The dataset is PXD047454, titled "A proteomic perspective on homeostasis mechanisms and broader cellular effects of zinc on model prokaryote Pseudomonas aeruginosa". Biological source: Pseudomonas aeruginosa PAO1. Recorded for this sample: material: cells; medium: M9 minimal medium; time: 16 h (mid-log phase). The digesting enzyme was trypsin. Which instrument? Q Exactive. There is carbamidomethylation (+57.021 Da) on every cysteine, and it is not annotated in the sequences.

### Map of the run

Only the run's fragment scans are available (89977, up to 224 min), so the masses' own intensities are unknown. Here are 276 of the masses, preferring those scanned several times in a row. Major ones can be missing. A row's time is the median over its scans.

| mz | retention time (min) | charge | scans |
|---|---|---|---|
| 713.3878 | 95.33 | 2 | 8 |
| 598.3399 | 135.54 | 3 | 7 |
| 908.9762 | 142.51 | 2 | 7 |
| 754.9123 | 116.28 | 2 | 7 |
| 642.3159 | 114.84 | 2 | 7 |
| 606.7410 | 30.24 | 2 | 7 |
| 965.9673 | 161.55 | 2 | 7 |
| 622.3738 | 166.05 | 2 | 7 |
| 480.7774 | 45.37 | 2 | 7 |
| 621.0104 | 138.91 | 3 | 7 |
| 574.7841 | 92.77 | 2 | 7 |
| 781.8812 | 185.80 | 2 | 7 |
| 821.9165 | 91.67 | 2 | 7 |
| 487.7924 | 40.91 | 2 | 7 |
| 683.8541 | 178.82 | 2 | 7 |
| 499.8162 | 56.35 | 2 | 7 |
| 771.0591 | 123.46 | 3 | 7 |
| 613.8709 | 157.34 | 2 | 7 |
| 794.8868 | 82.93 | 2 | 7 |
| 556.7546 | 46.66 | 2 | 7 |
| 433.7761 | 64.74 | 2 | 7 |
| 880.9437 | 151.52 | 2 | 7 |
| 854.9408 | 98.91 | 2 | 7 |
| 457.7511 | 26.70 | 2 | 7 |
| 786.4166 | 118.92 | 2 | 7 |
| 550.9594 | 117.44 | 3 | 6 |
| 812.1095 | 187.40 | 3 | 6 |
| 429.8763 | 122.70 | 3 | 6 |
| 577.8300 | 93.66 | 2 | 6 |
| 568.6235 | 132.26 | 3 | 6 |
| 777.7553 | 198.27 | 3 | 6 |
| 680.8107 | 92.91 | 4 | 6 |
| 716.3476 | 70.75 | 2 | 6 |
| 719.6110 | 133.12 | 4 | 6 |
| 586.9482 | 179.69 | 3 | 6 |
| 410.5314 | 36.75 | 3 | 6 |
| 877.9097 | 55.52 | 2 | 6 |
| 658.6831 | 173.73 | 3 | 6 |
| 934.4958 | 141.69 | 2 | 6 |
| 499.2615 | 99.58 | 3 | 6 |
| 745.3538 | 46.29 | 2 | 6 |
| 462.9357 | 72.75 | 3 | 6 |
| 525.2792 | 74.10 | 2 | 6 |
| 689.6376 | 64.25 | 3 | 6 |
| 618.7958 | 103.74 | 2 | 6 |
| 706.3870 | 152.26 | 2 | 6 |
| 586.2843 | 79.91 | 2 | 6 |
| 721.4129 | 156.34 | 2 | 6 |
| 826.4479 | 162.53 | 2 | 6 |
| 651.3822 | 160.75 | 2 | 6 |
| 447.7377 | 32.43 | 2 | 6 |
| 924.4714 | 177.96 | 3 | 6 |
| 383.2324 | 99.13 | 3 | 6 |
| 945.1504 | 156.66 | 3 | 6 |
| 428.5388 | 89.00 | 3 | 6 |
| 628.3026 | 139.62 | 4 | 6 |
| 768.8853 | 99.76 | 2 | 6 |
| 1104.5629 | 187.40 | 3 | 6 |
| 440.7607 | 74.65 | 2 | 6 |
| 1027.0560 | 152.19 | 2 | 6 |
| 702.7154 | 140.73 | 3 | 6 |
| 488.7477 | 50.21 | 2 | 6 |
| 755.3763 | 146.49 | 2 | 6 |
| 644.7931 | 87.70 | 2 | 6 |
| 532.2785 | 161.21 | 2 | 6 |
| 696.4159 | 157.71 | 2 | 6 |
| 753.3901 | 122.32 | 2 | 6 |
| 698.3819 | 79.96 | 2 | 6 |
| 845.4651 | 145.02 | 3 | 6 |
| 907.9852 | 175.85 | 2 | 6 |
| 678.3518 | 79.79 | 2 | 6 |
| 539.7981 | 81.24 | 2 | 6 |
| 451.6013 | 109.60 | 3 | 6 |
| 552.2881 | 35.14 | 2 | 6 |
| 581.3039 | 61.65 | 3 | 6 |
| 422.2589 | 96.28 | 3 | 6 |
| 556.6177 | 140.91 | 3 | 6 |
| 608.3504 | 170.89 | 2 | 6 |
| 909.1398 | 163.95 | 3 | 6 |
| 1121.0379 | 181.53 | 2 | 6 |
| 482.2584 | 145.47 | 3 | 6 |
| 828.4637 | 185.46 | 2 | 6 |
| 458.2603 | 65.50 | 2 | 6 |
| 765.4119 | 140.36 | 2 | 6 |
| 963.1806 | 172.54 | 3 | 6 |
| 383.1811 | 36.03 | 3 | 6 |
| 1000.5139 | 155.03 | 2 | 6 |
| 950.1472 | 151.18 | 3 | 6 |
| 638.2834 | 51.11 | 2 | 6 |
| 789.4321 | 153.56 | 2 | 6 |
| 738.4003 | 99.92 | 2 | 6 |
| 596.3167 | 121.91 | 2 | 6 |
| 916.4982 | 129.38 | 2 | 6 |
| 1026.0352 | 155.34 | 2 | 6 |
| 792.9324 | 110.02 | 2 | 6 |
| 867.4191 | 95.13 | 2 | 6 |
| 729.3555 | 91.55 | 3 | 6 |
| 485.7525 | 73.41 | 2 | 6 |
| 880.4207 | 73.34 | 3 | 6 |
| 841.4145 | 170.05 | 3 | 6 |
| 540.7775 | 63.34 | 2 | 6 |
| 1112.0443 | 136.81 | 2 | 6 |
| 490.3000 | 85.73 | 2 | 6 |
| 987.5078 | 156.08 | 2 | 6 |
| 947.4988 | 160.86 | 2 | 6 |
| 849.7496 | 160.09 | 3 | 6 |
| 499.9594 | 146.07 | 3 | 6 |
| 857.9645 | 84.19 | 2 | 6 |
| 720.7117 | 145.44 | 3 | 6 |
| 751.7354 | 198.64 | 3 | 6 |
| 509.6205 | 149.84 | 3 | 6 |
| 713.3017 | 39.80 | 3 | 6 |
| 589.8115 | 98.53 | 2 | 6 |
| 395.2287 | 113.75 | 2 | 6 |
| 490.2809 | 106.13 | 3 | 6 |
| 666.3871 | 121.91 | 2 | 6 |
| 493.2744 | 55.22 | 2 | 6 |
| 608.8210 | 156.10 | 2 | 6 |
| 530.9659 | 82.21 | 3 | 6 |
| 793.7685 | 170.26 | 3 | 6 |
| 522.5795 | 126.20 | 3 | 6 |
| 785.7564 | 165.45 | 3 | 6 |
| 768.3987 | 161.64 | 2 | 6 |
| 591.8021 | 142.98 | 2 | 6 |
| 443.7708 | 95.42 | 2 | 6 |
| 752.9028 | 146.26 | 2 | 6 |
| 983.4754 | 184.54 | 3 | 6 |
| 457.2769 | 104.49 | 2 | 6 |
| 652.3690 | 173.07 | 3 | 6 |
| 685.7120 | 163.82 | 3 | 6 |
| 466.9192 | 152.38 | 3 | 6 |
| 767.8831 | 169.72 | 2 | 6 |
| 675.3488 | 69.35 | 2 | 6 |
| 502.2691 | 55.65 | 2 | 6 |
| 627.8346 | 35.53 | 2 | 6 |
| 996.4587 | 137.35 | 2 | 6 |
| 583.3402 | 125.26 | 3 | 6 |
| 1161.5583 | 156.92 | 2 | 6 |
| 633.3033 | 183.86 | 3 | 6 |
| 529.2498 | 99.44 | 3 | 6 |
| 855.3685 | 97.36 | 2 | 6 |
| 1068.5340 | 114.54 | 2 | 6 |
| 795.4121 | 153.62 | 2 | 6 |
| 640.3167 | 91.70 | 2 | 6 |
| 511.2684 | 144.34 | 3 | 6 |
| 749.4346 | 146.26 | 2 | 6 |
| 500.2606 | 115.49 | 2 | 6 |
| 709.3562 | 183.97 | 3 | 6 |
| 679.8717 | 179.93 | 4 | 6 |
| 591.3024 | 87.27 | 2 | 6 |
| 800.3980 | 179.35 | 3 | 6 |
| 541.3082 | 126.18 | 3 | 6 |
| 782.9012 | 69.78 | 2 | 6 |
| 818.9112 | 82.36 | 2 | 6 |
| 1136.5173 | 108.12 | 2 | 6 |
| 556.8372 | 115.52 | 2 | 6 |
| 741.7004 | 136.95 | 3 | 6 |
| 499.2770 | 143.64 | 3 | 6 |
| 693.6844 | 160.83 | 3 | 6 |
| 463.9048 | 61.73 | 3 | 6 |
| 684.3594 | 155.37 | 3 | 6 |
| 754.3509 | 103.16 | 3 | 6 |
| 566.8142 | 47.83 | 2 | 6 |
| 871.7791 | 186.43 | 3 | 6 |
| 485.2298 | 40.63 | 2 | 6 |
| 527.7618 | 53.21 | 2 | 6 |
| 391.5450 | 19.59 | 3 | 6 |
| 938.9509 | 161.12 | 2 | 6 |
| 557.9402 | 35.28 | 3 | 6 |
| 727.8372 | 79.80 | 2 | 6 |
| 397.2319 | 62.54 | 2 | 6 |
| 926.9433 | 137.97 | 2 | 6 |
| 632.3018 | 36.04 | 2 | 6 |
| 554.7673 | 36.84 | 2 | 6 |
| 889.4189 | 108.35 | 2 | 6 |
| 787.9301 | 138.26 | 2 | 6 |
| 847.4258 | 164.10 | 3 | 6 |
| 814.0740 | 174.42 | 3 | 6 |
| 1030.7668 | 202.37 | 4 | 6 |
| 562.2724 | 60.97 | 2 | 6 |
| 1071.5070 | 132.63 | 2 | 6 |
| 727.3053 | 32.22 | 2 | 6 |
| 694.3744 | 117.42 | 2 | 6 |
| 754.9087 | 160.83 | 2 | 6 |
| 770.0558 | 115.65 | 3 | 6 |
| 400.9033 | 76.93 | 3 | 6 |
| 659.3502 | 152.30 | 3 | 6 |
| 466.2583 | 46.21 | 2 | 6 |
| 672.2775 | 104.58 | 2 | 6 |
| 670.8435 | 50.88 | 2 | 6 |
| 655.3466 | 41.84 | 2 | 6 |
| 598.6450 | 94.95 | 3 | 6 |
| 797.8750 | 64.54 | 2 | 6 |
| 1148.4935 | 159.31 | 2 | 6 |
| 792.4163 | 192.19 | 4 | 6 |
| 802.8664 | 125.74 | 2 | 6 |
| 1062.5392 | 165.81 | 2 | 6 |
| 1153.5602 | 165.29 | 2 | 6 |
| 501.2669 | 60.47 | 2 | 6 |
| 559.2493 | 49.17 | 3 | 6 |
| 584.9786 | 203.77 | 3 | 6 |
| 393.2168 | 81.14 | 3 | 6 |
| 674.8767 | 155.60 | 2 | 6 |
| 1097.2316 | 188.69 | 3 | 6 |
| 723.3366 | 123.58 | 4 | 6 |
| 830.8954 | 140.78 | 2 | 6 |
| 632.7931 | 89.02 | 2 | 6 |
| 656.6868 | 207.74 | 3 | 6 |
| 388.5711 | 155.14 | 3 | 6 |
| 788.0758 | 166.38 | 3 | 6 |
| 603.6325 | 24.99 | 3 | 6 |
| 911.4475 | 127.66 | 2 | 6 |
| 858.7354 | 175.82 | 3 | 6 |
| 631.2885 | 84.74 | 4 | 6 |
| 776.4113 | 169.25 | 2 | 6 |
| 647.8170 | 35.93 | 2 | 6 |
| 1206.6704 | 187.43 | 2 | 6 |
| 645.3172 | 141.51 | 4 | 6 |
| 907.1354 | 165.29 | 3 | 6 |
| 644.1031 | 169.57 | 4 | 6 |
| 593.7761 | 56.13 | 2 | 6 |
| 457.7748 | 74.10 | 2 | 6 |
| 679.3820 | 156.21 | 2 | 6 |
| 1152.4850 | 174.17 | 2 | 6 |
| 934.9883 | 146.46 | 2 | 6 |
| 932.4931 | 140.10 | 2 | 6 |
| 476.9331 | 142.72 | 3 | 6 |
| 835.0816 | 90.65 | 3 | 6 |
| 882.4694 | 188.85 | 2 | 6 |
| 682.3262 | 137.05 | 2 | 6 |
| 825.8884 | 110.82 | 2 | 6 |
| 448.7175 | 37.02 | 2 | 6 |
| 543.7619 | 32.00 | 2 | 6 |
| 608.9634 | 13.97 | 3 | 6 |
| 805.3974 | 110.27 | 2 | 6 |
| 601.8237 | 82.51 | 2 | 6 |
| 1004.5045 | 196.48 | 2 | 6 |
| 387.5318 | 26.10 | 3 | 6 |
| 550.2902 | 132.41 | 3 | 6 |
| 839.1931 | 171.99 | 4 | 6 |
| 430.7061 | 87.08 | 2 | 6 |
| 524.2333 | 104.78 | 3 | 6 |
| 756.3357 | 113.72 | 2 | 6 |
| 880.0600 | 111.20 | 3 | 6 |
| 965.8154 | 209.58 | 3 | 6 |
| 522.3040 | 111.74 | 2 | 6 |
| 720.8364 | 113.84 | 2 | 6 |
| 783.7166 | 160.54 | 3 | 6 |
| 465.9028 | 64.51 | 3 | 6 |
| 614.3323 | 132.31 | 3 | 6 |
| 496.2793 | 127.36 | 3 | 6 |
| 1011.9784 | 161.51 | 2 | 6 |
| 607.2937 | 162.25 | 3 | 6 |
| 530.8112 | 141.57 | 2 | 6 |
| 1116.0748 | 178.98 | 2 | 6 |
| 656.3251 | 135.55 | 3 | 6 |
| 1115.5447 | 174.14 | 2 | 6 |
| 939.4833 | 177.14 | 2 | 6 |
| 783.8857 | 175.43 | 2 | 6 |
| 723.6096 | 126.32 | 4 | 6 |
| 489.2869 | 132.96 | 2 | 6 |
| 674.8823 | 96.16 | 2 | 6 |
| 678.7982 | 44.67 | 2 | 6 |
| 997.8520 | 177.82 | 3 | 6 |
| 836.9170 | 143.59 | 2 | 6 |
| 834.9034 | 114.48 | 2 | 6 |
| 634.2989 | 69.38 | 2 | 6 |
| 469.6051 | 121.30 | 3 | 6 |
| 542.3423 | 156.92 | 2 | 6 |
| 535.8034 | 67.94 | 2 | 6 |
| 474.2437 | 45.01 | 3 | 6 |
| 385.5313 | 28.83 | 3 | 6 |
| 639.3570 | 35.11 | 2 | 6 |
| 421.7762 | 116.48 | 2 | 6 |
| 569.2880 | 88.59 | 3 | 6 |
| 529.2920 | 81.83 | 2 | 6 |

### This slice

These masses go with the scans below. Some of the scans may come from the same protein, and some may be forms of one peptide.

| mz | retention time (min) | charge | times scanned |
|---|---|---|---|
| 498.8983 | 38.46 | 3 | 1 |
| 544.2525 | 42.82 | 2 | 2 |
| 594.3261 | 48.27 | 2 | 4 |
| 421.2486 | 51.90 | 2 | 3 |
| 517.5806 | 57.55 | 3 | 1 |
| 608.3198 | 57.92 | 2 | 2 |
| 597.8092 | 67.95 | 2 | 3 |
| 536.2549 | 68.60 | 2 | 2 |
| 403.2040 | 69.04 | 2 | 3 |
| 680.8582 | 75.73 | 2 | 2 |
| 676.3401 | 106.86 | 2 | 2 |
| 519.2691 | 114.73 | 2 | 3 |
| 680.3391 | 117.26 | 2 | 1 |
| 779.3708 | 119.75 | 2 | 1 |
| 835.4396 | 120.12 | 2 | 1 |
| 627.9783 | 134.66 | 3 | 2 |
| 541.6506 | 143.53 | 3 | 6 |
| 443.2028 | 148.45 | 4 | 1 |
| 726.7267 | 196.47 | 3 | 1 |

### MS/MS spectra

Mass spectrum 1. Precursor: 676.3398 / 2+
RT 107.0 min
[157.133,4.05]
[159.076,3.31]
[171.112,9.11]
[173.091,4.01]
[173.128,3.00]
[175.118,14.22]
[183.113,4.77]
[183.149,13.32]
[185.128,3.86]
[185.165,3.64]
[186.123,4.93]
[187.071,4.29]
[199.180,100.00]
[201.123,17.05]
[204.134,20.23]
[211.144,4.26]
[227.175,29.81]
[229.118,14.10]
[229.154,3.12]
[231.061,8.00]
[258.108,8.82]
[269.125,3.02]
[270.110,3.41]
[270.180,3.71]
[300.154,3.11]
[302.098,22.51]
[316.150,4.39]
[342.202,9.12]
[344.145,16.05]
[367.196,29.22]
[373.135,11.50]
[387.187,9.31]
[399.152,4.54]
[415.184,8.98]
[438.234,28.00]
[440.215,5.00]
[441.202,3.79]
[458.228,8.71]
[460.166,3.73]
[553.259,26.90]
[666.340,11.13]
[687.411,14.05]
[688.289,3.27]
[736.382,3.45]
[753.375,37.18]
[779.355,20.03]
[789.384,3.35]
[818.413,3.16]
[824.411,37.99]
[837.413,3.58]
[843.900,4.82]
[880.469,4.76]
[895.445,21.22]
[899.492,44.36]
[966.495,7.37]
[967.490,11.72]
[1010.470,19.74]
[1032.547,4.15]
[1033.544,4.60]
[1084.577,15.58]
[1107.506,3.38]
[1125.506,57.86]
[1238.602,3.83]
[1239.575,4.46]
Assigned peaks: 159.076 [internal AS], 173.128 [internal SL-CO], 183.113 [internal SL-H2O], 186.123 [y2-H2O], 187.071 [internal DA], 199.180 [a2], 201.123 [internal SL], 204.134 [y2], 227.175 [b2], 229.118 [internal LD], 231.061 [internal DD], 258.108 [internal DAA], 300.154 [internal LDA], 302.098 [internal DDA], 316.150 [internal SLD], 342.202 [b3], 344.145 [internal LDD], 367.196 [y3], 373.135 [internal DDAA], 387.187 [internal ASLD], 415.184 [internal LDDA], 438.234 [y4], 553.259 [y5], 666.340 [y6], 753.375 [y7], 824.411 [y8], 895.445 [y9], 1010.470 [y10], 1107.506 [y11-H2O], 1125.506 [y11], 1238.602 [y12]
Top hit: LLDDAASLDAYGK, 99%
From: D-2-hydroxyglutarate dehydrogenase (PA0317, Q9I6H4)

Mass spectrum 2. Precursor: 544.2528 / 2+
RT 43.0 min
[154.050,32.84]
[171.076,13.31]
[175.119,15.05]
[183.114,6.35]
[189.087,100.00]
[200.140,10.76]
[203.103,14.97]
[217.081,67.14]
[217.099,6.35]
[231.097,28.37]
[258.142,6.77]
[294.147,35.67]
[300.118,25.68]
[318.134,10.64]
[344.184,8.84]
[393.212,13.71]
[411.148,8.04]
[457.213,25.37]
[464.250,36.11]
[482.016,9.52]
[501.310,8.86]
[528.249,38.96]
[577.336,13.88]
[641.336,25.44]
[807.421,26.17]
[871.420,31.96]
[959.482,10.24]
Assigned peaks: 189.087 [a2], 203.103 [internal ET-CO], 217.081 [b2], 231.097 [internal ET], 294.147 [y2], 300.118 [b3-H2O], 318.134 [b3], 344.184 [internal TEI], 393.212 [y3-CH4SO], 457.213 [y3], 464.250 [y4-CH4SO], 528.249 [y4], 577.336 [y5-CH4SO], 641.336 [y5], 807.421 [y7-CH4SO], 871.420 [y7]
Top hit: SETEIAYM[+15.9949]K, 99%
From: D-2-hydroxyglutarate dehydrogenase (PA0317, Q9I6H4)

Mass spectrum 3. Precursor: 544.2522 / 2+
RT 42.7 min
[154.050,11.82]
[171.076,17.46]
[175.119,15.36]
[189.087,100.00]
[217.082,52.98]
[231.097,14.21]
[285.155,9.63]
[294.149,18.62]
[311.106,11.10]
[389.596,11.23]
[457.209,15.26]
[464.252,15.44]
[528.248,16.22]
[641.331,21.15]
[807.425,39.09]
Same precursor as scan 2 and at about the same time. Shared peaks include scan 2's b2, y2, y3, y4 and y5.
Assigned peaks: 189.087 [a2], 217.082 [b2], 231.097 [internal ET], 294.149 [y2], 311.106 [internal YM[+15.9949]], 457.209 [y3], 464.252 [y4-CH4SO], 528.248 [y4], 641.331 [y5], 807.425 [y7-CH4SO]
Top hit: SETEIAYM[+15.9949]K, 99%
From: D-2-hydroxyglutarate dehydrogenase (PA0317, Q9I6H4)

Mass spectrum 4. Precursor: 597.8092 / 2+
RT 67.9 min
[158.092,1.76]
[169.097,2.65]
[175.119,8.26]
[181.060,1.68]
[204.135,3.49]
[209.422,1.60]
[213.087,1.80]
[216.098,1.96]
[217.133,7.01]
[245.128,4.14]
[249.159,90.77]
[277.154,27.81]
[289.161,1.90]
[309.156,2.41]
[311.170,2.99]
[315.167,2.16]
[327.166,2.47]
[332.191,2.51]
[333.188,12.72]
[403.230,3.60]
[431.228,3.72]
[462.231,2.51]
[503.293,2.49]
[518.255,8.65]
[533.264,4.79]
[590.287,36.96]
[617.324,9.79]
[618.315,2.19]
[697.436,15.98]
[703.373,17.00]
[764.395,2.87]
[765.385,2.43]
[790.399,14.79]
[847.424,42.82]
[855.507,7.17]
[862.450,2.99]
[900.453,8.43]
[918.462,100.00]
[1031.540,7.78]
Assigned peaks: 158.092 [y1-NH3], 175.119 [y1], 216.098 [internal AGS], 249.159 [a2], 277.154 [b2], 315.167 [internal GSLG], 333.188 [y3], 462.231 [y4], 533.264 [y5], 590.287 [y6], 703.373 [y7], 790.399 [y8], 847.424 [y9], 900.453 [y10-H2O], 918.462 [y10], 1031.540 [y11]
Top hit: YLAGSLGAEGTR, 99%
From: Enoyl-[acyl-carrier-protein] reductase [NADH] FabI (fabI, Q9ZFE4)
Likely interfering peptide: ESDPFVDAQGK, 2+, precursor 596.78. Ions: 204.135 [y2], 332.191 [y3], 403.230 [y4], 518.255 [y5], 617.324 [y6], 764.395 [y7]

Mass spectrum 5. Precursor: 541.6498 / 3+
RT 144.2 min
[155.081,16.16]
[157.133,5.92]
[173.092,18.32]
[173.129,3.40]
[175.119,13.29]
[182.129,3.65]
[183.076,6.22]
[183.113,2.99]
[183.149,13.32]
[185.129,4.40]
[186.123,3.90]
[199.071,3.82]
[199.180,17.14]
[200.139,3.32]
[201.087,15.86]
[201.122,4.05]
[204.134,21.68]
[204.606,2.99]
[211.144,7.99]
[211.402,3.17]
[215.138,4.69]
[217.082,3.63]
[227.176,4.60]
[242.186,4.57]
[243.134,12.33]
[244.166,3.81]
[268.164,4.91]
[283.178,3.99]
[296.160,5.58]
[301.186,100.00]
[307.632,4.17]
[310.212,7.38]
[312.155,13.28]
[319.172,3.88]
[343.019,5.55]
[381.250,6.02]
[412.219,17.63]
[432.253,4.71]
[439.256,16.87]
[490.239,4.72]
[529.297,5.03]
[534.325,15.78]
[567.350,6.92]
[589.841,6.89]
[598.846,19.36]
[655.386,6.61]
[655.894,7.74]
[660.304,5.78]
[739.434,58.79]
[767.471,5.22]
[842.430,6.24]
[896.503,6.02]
Assigned peaks: 155.081 [internal PG], 157.133 [internal AL-CO], 173.092 [a2], 173.129 [internal SL-CO], 183.076 [b2-H2O], 183.113 [internal SL-H2O], 183.149 [internal PL-CO], 185.129 [internal AL], 186.123 [y2-H2O], 199.071 [internal ES-H2O], 199.180 [internal LI-CO], 201.087 [b2], 201.122 [internal SL], 204.134 [y2], 211.144 [internal PL], 215.138 [internal IE-CO], 217.082 [internal ES], 227.176 [internal LI], 242.186 [internal LK], 243.134 [internal IE], 283.178 [y3-H2O], 296.160 [b3-H2O], 301.186 [y3], 310.212 [internal PLV], 412.219 [y4-H2O], 439.256 [internal PLVE], 529.297 [y5], 534.325 [y10++], 589.841 [y11-H2O++], 598.846 [y11++], 655.386 [y12++], 655.894 [y12++ M+1], 739.434 [y7]
Top hit: EALIESLKPLVEPGK, 99%
From: D-2-hydroxyglutarate dehydrogenase (PA0317, Q9I6H4)

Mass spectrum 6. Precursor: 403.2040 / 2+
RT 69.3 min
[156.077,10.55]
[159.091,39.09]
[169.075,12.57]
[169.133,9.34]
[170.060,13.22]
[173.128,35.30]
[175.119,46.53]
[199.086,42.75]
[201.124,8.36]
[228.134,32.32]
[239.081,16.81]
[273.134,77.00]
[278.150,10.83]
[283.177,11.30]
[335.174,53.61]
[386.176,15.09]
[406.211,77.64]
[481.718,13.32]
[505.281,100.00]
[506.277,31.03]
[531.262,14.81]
Assigned peaks: 159.091 [immonium W], 228.134 [internal VAG], 273.134 [a2], 278.150 [y2], 335.174 [y3], 406.211 [y4], 505.281 [y5]
Top hit: NWVAGMK, 95%
From: D-2-hydroxyglutarate dehydrogenase (PA0317, Q9I6H4)

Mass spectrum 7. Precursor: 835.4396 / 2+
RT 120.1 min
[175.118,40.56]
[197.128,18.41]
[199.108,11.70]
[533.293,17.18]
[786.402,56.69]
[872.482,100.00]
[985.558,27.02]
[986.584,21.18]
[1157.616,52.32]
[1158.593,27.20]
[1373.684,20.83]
Assigned peaks: 175.118 [y1], 197.128 [b2], 199.108 [internal PT], 872.482 [y8], 985.558 [y9], 1157.616 [y11]
Top hit: VPTSQGDLPASELLSR, 90%
From: Probable heat shock protein (Hsp90 family) (PA1068, Q9I4Q6)

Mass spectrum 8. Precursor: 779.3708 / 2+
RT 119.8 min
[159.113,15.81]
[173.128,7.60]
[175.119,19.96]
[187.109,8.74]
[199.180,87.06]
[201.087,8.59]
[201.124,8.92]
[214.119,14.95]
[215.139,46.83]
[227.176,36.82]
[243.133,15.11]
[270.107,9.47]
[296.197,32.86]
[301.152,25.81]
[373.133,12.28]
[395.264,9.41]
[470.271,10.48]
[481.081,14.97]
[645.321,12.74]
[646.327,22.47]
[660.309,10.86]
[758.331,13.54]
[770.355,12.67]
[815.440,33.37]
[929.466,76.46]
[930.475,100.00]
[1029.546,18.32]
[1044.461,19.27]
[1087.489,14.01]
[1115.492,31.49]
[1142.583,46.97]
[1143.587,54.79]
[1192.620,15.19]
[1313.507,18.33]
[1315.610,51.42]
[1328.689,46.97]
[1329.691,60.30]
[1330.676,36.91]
Assigned peaks: none made
Top hit: unidentified

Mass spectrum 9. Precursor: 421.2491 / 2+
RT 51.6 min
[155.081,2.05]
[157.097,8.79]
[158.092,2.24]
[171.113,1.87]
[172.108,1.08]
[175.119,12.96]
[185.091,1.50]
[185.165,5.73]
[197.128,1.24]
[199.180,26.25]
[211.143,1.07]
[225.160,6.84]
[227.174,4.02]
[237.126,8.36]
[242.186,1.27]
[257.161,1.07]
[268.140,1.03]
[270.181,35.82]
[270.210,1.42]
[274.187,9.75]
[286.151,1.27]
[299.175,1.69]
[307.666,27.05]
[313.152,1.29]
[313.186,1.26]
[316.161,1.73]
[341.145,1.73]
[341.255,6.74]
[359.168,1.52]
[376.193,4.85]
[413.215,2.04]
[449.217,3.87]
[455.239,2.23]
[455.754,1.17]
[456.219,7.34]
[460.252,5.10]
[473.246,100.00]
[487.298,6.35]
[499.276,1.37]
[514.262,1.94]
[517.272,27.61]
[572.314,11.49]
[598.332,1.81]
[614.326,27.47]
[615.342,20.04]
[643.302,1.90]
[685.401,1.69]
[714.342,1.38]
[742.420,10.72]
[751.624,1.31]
Assigned peaks: 157.097 [b2], 158.092 [y1-NH3], 171.113 [internal GL], 175.119 [y1], 185.091 [internal PS], 197.128 [internal VP], 237.126 [y5++], 242.186 [a3], 270.181 [b3], 359.168 [y4-NH3], 376.193 [y4], 455.239 [y5-H2O], 456.219 [y5-NH3], 473.246 [y5], 572.314 [y6], 685.401 [y7], 742.420 [y8]
Top hit: VGLVPSGGR, 99%
From: D-2-hydroxyglutarate dehydrogenase (PA0317, Q9I6H4)

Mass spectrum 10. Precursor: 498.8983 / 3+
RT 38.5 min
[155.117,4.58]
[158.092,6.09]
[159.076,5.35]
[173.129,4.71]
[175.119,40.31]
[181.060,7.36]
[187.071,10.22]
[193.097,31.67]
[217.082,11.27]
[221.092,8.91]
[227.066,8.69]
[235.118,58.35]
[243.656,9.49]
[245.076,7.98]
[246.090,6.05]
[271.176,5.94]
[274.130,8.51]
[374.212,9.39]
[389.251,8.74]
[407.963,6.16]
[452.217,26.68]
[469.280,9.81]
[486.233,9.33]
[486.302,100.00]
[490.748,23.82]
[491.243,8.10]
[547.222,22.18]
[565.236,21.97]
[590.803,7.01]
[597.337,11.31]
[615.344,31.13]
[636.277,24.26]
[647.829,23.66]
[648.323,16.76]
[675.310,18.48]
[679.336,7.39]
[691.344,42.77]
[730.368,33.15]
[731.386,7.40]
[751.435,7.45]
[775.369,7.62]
Assigned peaks: 158.092 [y1-NH3], 159.076 [internal DA-CO], 175.119 [y1], 187.071 [internal DA], 217.082 [internal ED-CO], 227.066 [internal ED-H2O], 235.118 [b2], 243.656 [y4++], 245.076 [internal ED], 271.176 [y2-NH3], 389.251 [y3], 469.280 [y4-NH3], 486.302 [y4], 547.222 [b5-H2O], 565.236 [b5], 597.337 [y5-H2O], 615.344 [y5], 636.277 [b6], 730.368 [y6]
Top hit: HPSQDAEDEPTLR, 99%
From: Uncharacterized protein (PA1305, Q9I439)

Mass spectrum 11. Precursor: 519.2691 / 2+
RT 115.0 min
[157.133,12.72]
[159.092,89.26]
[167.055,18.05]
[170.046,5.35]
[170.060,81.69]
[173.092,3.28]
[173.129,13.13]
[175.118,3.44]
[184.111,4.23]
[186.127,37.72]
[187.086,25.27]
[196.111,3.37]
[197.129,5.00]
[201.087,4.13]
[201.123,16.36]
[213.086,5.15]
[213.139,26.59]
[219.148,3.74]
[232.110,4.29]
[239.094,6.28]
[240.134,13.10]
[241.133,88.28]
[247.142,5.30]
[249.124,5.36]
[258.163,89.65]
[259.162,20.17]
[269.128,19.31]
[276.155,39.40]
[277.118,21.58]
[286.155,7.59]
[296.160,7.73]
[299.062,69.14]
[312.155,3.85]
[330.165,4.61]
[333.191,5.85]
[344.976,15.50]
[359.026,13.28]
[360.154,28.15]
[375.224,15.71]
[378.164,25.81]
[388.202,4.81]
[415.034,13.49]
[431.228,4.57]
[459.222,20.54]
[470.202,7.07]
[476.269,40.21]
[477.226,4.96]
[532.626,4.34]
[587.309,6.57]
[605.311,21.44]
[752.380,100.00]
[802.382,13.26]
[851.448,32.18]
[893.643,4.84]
Assigned peaks: 159.092 [immonium W], 258.163 [a2], 276.155 [y2], 286.155 [b2], 312.155 [internal ETV-H2O], 330.165 [internal ETV], 360.154 [internal FET-H2O], 375.224 [y3], 378.164 [internal FET], 476.269 [y4], 587.309 [y5-H2O], 605.311 [y5], 752.380 [y6], 851.448 [y7]
Top hit: WVFETVEK, 99%
From: D-2-hydroxyglutarate dehydrogenase (PA0317, Q9I6H4)

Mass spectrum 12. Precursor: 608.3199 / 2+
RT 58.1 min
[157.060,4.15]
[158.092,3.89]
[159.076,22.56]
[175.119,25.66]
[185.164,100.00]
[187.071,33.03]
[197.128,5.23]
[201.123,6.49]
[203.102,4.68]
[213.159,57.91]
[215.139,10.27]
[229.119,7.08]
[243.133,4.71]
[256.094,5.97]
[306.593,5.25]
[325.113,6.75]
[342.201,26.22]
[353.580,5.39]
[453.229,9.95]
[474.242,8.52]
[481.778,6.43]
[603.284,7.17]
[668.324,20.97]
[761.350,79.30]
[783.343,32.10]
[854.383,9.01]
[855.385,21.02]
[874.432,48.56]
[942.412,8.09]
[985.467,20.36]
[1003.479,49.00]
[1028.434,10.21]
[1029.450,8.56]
Assigned peaks: 158.092 [y1-NH3], 159.076 [internal GT], 175.119 [y1], 185.164 [a2], 201.123 [internal VE-CO], 213.159 [b2], 215.139 [internal EL-CO], 229.119 [internal VE], 243.133 [internal EL], 342.201 [b3], 474.242 [y4], 603.284 [y5], 761.350 [y7], 874.432 [y8], 985.467 [y9-H2O], 1003.479 [y9]
Top hit: LVELGTEQGNR, 99%
From: Probable heat shock protein (Hsp90 family) (PA1068, Q9I4Q6)

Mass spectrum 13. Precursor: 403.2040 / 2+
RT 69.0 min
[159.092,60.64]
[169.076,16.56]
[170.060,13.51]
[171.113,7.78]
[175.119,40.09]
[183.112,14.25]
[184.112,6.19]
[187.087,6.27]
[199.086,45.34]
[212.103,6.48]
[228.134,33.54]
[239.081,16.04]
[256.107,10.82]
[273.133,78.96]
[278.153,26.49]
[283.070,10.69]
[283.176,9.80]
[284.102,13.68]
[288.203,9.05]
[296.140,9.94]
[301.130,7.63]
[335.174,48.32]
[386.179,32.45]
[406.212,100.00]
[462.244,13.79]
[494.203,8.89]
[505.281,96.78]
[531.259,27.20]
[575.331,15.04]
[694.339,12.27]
The same precursor as scan 6 and at about the same time. Shared peaks include scan 6's y2, y3, y4 and y5.
Assigned peaks: 159.092 [immonium W], 171.113 [internal VA], 228.134 [internal VAG], 273.133 [a2], 278.153 [y2], 284.102 [b2-NH3], 301.130 [b2], 335.174 [y3], 406.212 [y4], 505.281 [y5]
Top hit: NWVAGMK, 98%
From: D-2-hydroxyglutarate dehydrogenase (PA0317, Q9I6H4)

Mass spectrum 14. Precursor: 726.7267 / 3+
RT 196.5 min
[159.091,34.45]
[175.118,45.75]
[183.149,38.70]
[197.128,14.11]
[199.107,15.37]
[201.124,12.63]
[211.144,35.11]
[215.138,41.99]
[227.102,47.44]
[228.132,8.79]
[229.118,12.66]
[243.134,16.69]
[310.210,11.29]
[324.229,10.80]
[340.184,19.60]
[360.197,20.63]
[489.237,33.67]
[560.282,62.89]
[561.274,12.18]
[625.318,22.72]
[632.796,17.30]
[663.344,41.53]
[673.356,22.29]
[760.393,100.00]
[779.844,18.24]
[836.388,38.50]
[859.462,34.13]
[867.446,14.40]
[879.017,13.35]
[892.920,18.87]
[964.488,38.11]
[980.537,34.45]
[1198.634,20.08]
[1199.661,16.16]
Assigned peaks: 175.118 [y1], 183.149 [internal PL-CO], 199.107 [internal EP-CO], 201.124 [internal SL], 211.144 [internal PL], 215.138 [a2], 227.102 [internal EP], 229.118 [internal VE], 243.134 [b2], 310.210 [internal PLV], 340.184 [b3], 360.197 [y3], 489.237 [y4], 560.282 [y5], 625.318 [internal PLVEAD], 673.356 [y6], 760.393 [y7], 859.462 [y8], 867.446 [b8], 980.537 [b9], 1198.634 [y11]
Top hit: LEPLVEADIPELVSLAEANR, 99%
From: N-acetyltransferase domain-containing protein (PA3270, Q9HYX1)

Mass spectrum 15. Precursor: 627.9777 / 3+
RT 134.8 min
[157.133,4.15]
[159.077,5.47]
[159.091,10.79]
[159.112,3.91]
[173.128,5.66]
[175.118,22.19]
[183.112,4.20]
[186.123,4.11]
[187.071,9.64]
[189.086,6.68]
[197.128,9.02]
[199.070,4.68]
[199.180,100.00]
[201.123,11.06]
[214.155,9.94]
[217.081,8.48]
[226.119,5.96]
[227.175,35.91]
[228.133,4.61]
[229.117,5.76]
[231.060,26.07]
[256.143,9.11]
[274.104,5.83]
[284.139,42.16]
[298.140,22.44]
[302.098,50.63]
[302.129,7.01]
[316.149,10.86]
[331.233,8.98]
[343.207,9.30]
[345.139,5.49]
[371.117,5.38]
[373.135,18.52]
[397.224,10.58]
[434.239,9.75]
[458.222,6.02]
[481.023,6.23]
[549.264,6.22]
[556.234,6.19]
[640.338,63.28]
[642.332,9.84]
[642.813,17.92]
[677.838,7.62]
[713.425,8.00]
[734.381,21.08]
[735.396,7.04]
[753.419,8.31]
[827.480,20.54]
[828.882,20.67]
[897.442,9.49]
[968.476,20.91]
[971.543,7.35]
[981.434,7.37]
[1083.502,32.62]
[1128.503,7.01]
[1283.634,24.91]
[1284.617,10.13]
Compared with scan 1, this peptide measures about 530.25 Da heavier. Recurring here: that scan's b2. Moved by the same mass: scan 1's y2 to 734.381 (y6 here), y3 to 897.442 (y7 here), y4 to 968.476 (y8 here), y5 to 1083.502 (y9 here), y7 to 1283.634 (y11 here).
Assigned peaks: 159.091 [immonium W], 199.180 [a2], 227.175 [b2], 298.140 [internal SLD-H2O], 302.098 [internal DDA], 316.149 [internal SLD], 345.139 [internal DAAS], 373.135 [internal DDAA], 434.239 [y3], 549.264 [y4], 677.838 [y12++], 734.381 [y6], 897.442 [y7], 968.476 [y8], 1083.502 [y9], 1283.634 [y11]
Top hit: LLDDAASLDAYGKDWTK, 99%
From: D-2-hydroxyglutarate dehydrogenase (PA0317, Q9I6H4)

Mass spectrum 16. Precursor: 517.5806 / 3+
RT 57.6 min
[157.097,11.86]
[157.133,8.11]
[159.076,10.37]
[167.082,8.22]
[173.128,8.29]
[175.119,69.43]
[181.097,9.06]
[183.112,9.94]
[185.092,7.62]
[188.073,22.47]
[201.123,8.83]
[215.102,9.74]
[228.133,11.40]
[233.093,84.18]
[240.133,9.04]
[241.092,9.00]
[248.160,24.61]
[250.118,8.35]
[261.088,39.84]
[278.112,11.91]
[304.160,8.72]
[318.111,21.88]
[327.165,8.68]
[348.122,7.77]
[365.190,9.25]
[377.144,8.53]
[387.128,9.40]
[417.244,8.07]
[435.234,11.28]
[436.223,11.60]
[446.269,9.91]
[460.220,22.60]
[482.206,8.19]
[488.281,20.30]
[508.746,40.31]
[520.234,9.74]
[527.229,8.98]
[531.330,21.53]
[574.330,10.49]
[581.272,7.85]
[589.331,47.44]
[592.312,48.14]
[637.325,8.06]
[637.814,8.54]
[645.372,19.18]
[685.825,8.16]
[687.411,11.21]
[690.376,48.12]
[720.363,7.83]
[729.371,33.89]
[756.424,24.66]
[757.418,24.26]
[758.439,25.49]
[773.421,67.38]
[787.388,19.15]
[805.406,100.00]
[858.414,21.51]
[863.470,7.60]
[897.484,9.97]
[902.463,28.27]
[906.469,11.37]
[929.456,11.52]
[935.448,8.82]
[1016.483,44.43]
Assigned peaks: 181.097 [y3-H2O++], 248.160 [y2], 250.118 [a2], 261.088 [b2-NH3], 278.112 [b2], 318.111 [b3-NH3], 365.190 [y7++], 436.223 [y4], 508.746 [y10++], 592.312 [y6], 685.825 [y14-NH3++], 729.371 [y7], 858.414 [y8], 929.456 [y9], 1016.483 [y10]
Top hit: YNGSISAEHGVGMTK, 99%
From: D-2-hydroxyglutarate dehydrogenase (PA0317, Q9I6H4)

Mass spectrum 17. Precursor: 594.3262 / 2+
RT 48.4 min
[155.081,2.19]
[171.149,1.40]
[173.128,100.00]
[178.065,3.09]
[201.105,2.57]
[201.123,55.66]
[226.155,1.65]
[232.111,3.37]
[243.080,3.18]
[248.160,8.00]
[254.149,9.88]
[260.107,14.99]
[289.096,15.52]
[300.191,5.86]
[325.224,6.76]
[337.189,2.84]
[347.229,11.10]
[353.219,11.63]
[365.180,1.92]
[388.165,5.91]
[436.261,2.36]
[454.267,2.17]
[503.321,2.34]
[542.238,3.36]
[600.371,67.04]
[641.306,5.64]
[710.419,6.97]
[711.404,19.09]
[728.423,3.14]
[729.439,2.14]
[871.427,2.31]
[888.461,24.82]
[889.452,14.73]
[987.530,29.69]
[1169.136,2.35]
Assigned peaks: 155.081 [internal PG], 173.128 [a2], 201.123 [b2], 232.111 [internal VC-CO], 248.160 [y2], 254.149 [internal PGV], 260.107 [internal VC], 289.096 [internal CQ], 300.191 [b3], 347.229 [y3], 353.219 [internal PGVV], 388.165 [internal VCQ], 454.267 [internal PGVVT], 503.321 [y5], 600.371 [y6], 710.419 [y7-H2O], 711.404 [y7-NH3], 728.423 [y7], 871.427 [y8-NH3], 888.461 [y8], 987.530 [y9]
Top hit: TVVCQPGVVTK, 99%
From: D-2-hydroxyglutarate dehydrogenase (PA0317, Q9I6H4)

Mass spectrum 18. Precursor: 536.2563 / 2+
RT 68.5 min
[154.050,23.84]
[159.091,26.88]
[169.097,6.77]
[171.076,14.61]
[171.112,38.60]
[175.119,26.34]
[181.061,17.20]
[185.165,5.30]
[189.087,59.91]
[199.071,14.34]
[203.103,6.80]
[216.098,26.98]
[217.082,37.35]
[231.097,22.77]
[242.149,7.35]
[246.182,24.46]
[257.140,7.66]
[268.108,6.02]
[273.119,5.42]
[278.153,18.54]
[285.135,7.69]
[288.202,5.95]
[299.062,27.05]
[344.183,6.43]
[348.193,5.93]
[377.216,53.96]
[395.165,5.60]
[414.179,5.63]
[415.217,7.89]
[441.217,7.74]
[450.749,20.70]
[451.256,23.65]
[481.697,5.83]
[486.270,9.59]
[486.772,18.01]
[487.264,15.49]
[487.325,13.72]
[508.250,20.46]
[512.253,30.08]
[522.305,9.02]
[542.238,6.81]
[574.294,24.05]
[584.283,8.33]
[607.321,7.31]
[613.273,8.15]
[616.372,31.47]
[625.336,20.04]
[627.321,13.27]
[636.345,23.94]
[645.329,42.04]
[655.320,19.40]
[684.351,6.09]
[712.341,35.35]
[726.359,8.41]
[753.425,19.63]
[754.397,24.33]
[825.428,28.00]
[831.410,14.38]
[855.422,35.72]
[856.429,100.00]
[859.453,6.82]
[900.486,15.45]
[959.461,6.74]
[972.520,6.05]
Compared with scan 3, this peptide measures about 15.99 Da lighter. Shared peaks include scan 3's b2. Moved by the same mass: that scan's y2 to 278.153, y3 to 441.217, y4 to 512.253, y5 to 625.336.
Assigned peaks: 189.087 [a2], 199.071 [b2-H2O], 217.082 [b2], 278.153 [y2], 441.217 [y3], 512.253 [y4], 542.238 [b5-H2O], 625.336 [y5], 855.422 [y7]
Top hit: SETEIAYMK, 99%
From: D-2-hydroxyglutarate dehydrogenase (PA0317, Q9I6H4)
Likely interfering peptide: VAFHEGALVK, 2+, precursor 535.80. Ions: 171.112 [b2], 246.182 [y2], 487.325 [y5], 584.283 [b5], 712.341 [b7], 753.425 [y7], 825.428 [b8]

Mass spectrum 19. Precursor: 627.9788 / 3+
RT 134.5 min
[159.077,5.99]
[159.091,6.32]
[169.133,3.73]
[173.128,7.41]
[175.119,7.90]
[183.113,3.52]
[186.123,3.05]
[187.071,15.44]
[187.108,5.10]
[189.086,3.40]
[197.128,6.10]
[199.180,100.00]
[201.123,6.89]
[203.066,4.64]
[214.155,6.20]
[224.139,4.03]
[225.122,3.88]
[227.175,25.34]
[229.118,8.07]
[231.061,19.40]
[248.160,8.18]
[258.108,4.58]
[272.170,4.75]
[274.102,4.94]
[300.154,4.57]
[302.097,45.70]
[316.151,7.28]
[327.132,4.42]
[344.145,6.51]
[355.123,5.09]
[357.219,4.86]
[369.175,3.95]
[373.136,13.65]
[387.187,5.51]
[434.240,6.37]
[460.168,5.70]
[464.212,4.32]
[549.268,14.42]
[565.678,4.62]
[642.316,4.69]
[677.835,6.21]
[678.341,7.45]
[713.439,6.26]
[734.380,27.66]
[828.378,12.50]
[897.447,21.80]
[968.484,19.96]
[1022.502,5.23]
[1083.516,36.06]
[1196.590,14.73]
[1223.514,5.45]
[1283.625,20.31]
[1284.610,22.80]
The same precursor as scan 15 and at about the same time. Recurring here: scan 15's y3, y4, y6, y7, y8, y9, y11 and y12++.
Assigned peaks: 159.077 [internal AS], 159.091 [immonium W], 173.128 [internal SL-CO], 183.113 [internal SL-H2O], 186.123 [internal GK], 187.071 [internal DA], 199.180 [a2], 201.123 [internal SL], 203.066 [internal DD-CO], 227.175 [b2], 229.118 [internal LD], 231.061 [internal DD], 248.160 [y2], 258.108 [internal DAA], 300.154 [internal LDA], 302.097 [internal DDA], 316.151 [internal SLD], 344.145 [internal LDD], 373.136 [internal DDAA], 387.187 [internal ASLD], 434.240 [y3], 464.212 [internal YGKD], 549.268 [y4], 642.316 [y11++], 677.835 [y12++], 678.341 [y12++ M+1], 734.380 [y6], 828.378 [y15++], 897.447 [y7], 968.484 [y8], 1083.516 [y9], 1196.590 [y10], 1283.625 [y11]
Top hit: LLDDAASLDAYGKDWTK, 99%
From: D-2-hydroxyglutarate dehydrogenase (PA0317, Q9I6H4)

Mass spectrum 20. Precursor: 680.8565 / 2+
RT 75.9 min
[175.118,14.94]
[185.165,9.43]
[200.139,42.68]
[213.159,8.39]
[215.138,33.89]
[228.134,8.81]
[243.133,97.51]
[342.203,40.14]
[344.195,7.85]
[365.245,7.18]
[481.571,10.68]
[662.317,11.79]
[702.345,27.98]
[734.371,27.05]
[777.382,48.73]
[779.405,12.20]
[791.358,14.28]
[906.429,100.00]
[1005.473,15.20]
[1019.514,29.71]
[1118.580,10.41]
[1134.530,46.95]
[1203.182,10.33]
Assigned peaks: 175.118 [y1], 185.165 [internal VI-CO], 213.159 [internal VI], 215.138 [a2], 243.133 [b2], 342.203 [b3], 734.371 [y7], 906.429 [y9], 1019.514 [y10], 1118.580 [y11]
Top hit: IEVIGDSASNTVR, 90%
From: Probable heat shock protein (Hsp90 family) (PA1068, Q9I4Q6)

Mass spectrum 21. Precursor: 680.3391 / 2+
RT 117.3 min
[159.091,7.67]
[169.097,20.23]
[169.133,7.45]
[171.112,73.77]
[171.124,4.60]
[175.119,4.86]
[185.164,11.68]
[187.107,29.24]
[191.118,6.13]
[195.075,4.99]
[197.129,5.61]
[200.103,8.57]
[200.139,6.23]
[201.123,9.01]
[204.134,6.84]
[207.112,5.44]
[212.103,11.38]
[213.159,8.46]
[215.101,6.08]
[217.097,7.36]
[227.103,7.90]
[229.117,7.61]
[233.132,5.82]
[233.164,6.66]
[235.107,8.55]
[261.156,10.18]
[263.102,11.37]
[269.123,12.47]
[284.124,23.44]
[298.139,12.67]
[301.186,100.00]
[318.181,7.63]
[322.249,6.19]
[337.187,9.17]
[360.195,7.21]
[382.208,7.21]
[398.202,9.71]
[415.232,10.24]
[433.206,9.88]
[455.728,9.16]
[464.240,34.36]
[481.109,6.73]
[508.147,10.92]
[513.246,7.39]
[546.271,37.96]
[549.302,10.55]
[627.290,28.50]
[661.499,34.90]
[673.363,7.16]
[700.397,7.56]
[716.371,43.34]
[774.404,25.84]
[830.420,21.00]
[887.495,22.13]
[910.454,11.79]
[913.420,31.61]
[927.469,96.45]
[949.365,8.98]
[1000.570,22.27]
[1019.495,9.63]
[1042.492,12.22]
Assigned peaks: 171.112 [b2], 187.107 [y2-NH3], 204.134 [y2], 212.103 [internal PN], 235.107 [internal FD-CO], 263.102 [internal FD], 269.123 [internal PNG], 301.186 [y3], 318.181 [b3], 382.208 [internal PNGI], 398.202 [y4-NH3], 415.232 [y4], 433.206 [b4], 455.728 [y9-NH3++], 464.240 [y9++], 513.246 [y10-NH3++], 546.271 [y5], 627.290 [internal PNGIMN], 716.371 [y7], 830.420 [y8], 910.454 [y9-NH3], 927.469 [y9], 1042.492 [y10]
Top hit: AVFDPNGIMNPGK, 99%
From: D-2-hydroxyglutarate dehydrogenase (PA0317, Q9I6H4)

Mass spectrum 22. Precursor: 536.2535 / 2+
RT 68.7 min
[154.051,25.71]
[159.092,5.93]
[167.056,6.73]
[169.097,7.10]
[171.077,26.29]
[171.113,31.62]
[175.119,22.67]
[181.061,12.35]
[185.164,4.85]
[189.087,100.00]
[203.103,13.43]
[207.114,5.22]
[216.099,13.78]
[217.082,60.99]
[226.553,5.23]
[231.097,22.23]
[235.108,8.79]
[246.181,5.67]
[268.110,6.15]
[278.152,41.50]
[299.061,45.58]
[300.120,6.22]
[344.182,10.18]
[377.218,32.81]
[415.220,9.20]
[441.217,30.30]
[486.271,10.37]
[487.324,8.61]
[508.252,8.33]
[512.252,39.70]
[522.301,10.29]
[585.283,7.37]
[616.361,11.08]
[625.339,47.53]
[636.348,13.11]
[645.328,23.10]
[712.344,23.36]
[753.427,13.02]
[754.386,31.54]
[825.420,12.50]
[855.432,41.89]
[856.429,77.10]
Same precursor as scan 18 and at about the same time. Recurring here: scan 18's b2, y2, y3, y4, y5 and y7.
Assigned peaks: 189.087 [a2], 203.103 [internal ET-CO], 207.114 [internal AY-CO], 217.082 [b2], 231.097 [internal ET], 235.108 [internal AY], 278.152 [y2], 300.120 [b3-H2O], 344.182 [internal TEI], 415.220 [internal TEIA], 441.217 [y3], 512.252 [y4], 625.339 [y5], 754.386 [y6], 855.432 [y7]
Top hit: SETEIAYMK, 99%
From: D-2-hydroxyglutarate dehydrogenase (PA0317, Q9I6H4)

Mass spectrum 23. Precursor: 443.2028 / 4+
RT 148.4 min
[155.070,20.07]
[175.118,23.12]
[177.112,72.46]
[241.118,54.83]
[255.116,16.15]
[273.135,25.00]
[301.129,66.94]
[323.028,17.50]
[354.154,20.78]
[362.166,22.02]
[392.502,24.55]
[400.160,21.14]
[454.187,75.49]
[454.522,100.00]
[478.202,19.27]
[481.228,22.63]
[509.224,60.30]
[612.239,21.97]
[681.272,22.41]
Assigned peaks: none made
Top hit: unidentified

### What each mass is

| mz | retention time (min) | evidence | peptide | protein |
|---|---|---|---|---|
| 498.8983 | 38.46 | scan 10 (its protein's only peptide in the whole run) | HPSQDAEDEPTLR | Uncharacterized protein (Q9I439) (rests on one peptide) |
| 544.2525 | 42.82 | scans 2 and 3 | SETEIAYM[+15.9949]K | D-2-hydroxyglutarate dehydrogenase (Q9I6H4) |
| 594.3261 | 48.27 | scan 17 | TVVCQPGVVTK | D-2-hydroxyglutarate dehydrogenase (Q9I6H4) |
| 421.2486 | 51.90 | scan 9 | VGLVPSGGR | D-2-hydroxyglutarate dehydrogenase (Q9I6H4) |
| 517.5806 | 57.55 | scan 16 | YNGSISAEHGVGMTK | D-2-hydroxyglutarate dehydrogenase (Q9I6H4) |
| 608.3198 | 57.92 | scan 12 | LVELGTEQGNR | Probable heat shock protein (Hsp90 family) (Q9I4Q6) |
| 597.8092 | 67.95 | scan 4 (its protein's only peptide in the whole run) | YLAGSLGAEGTR | fabI (rests on one peptide) |
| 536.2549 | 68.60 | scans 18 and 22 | SETEIAYMK | D-2-hydroxyglutarate dehydrogenase (Q9I6H4) |
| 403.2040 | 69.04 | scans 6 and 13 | NWVAGMK | D-2-hydroxyglutarate dehydrogenase (Q9I6H4) |
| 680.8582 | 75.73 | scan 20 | IEVIGDSASNTVR | Probable heat shock protein (Hsp90 family) (Q9I4Q6) |
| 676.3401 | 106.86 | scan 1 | LLDDAASLDAYGK | D-2-hydroxyglutarate dehydrogenase (Q9I6H4) |
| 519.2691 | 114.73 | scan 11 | WVFETVEK | D-2-hydroxyglutarate dehydrogenase (Q9I6H4) |
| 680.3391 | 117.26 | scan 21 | AVFDPNGIMNPGK | D-2-hydroxyglutarate dehydrogenase (Q9I6H4) |
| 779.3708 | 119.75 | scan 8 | unknown | - |
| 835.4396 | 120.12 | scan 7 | VPTSQGDLPASELLSR | Probable heat shock protein (Hsp90 family) (Q9I4Q6) |
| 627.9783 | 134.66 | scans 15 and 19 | LLDDAASLDAYGKDWTK | D-2-hydroxyglutarate dehydrogenase (Q9I6H4) |
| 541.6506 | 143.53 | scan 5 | EALIESLKPLVEPGK | D-2-hydroxyglutarate dehydrogenase (Q9I6H4) |
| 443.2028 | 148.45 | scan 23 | unknown | - |
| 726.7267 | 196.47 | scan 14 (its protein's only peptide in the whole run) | LEPLVEADIPELVSLAEANR | N-acetyltransferase domain-containing protein (Q9HYX1) (rests on one peptide) |

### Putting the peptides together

- Scans 1, 2, 3, 5, 6, 9, 11, 13, 15, 16, 17, 18, 19, 21 and 22: 10 peptides of D-2-hydroxyglutarate dehydrogenase (PA0317, Q9I6H4). These scans cover residues 4-35, 65-73, 106-116, 162-168, 405-427, 436-444 and 448-460 of its 464 residues.
- Scans 7, 12 and 20: 3 peptides of Probable heat shock protein (Hsp90 family) (PA1068, Q9I4Q6). These scans cover residues 89-101, 412-427 and 475-485 of its 636 residues.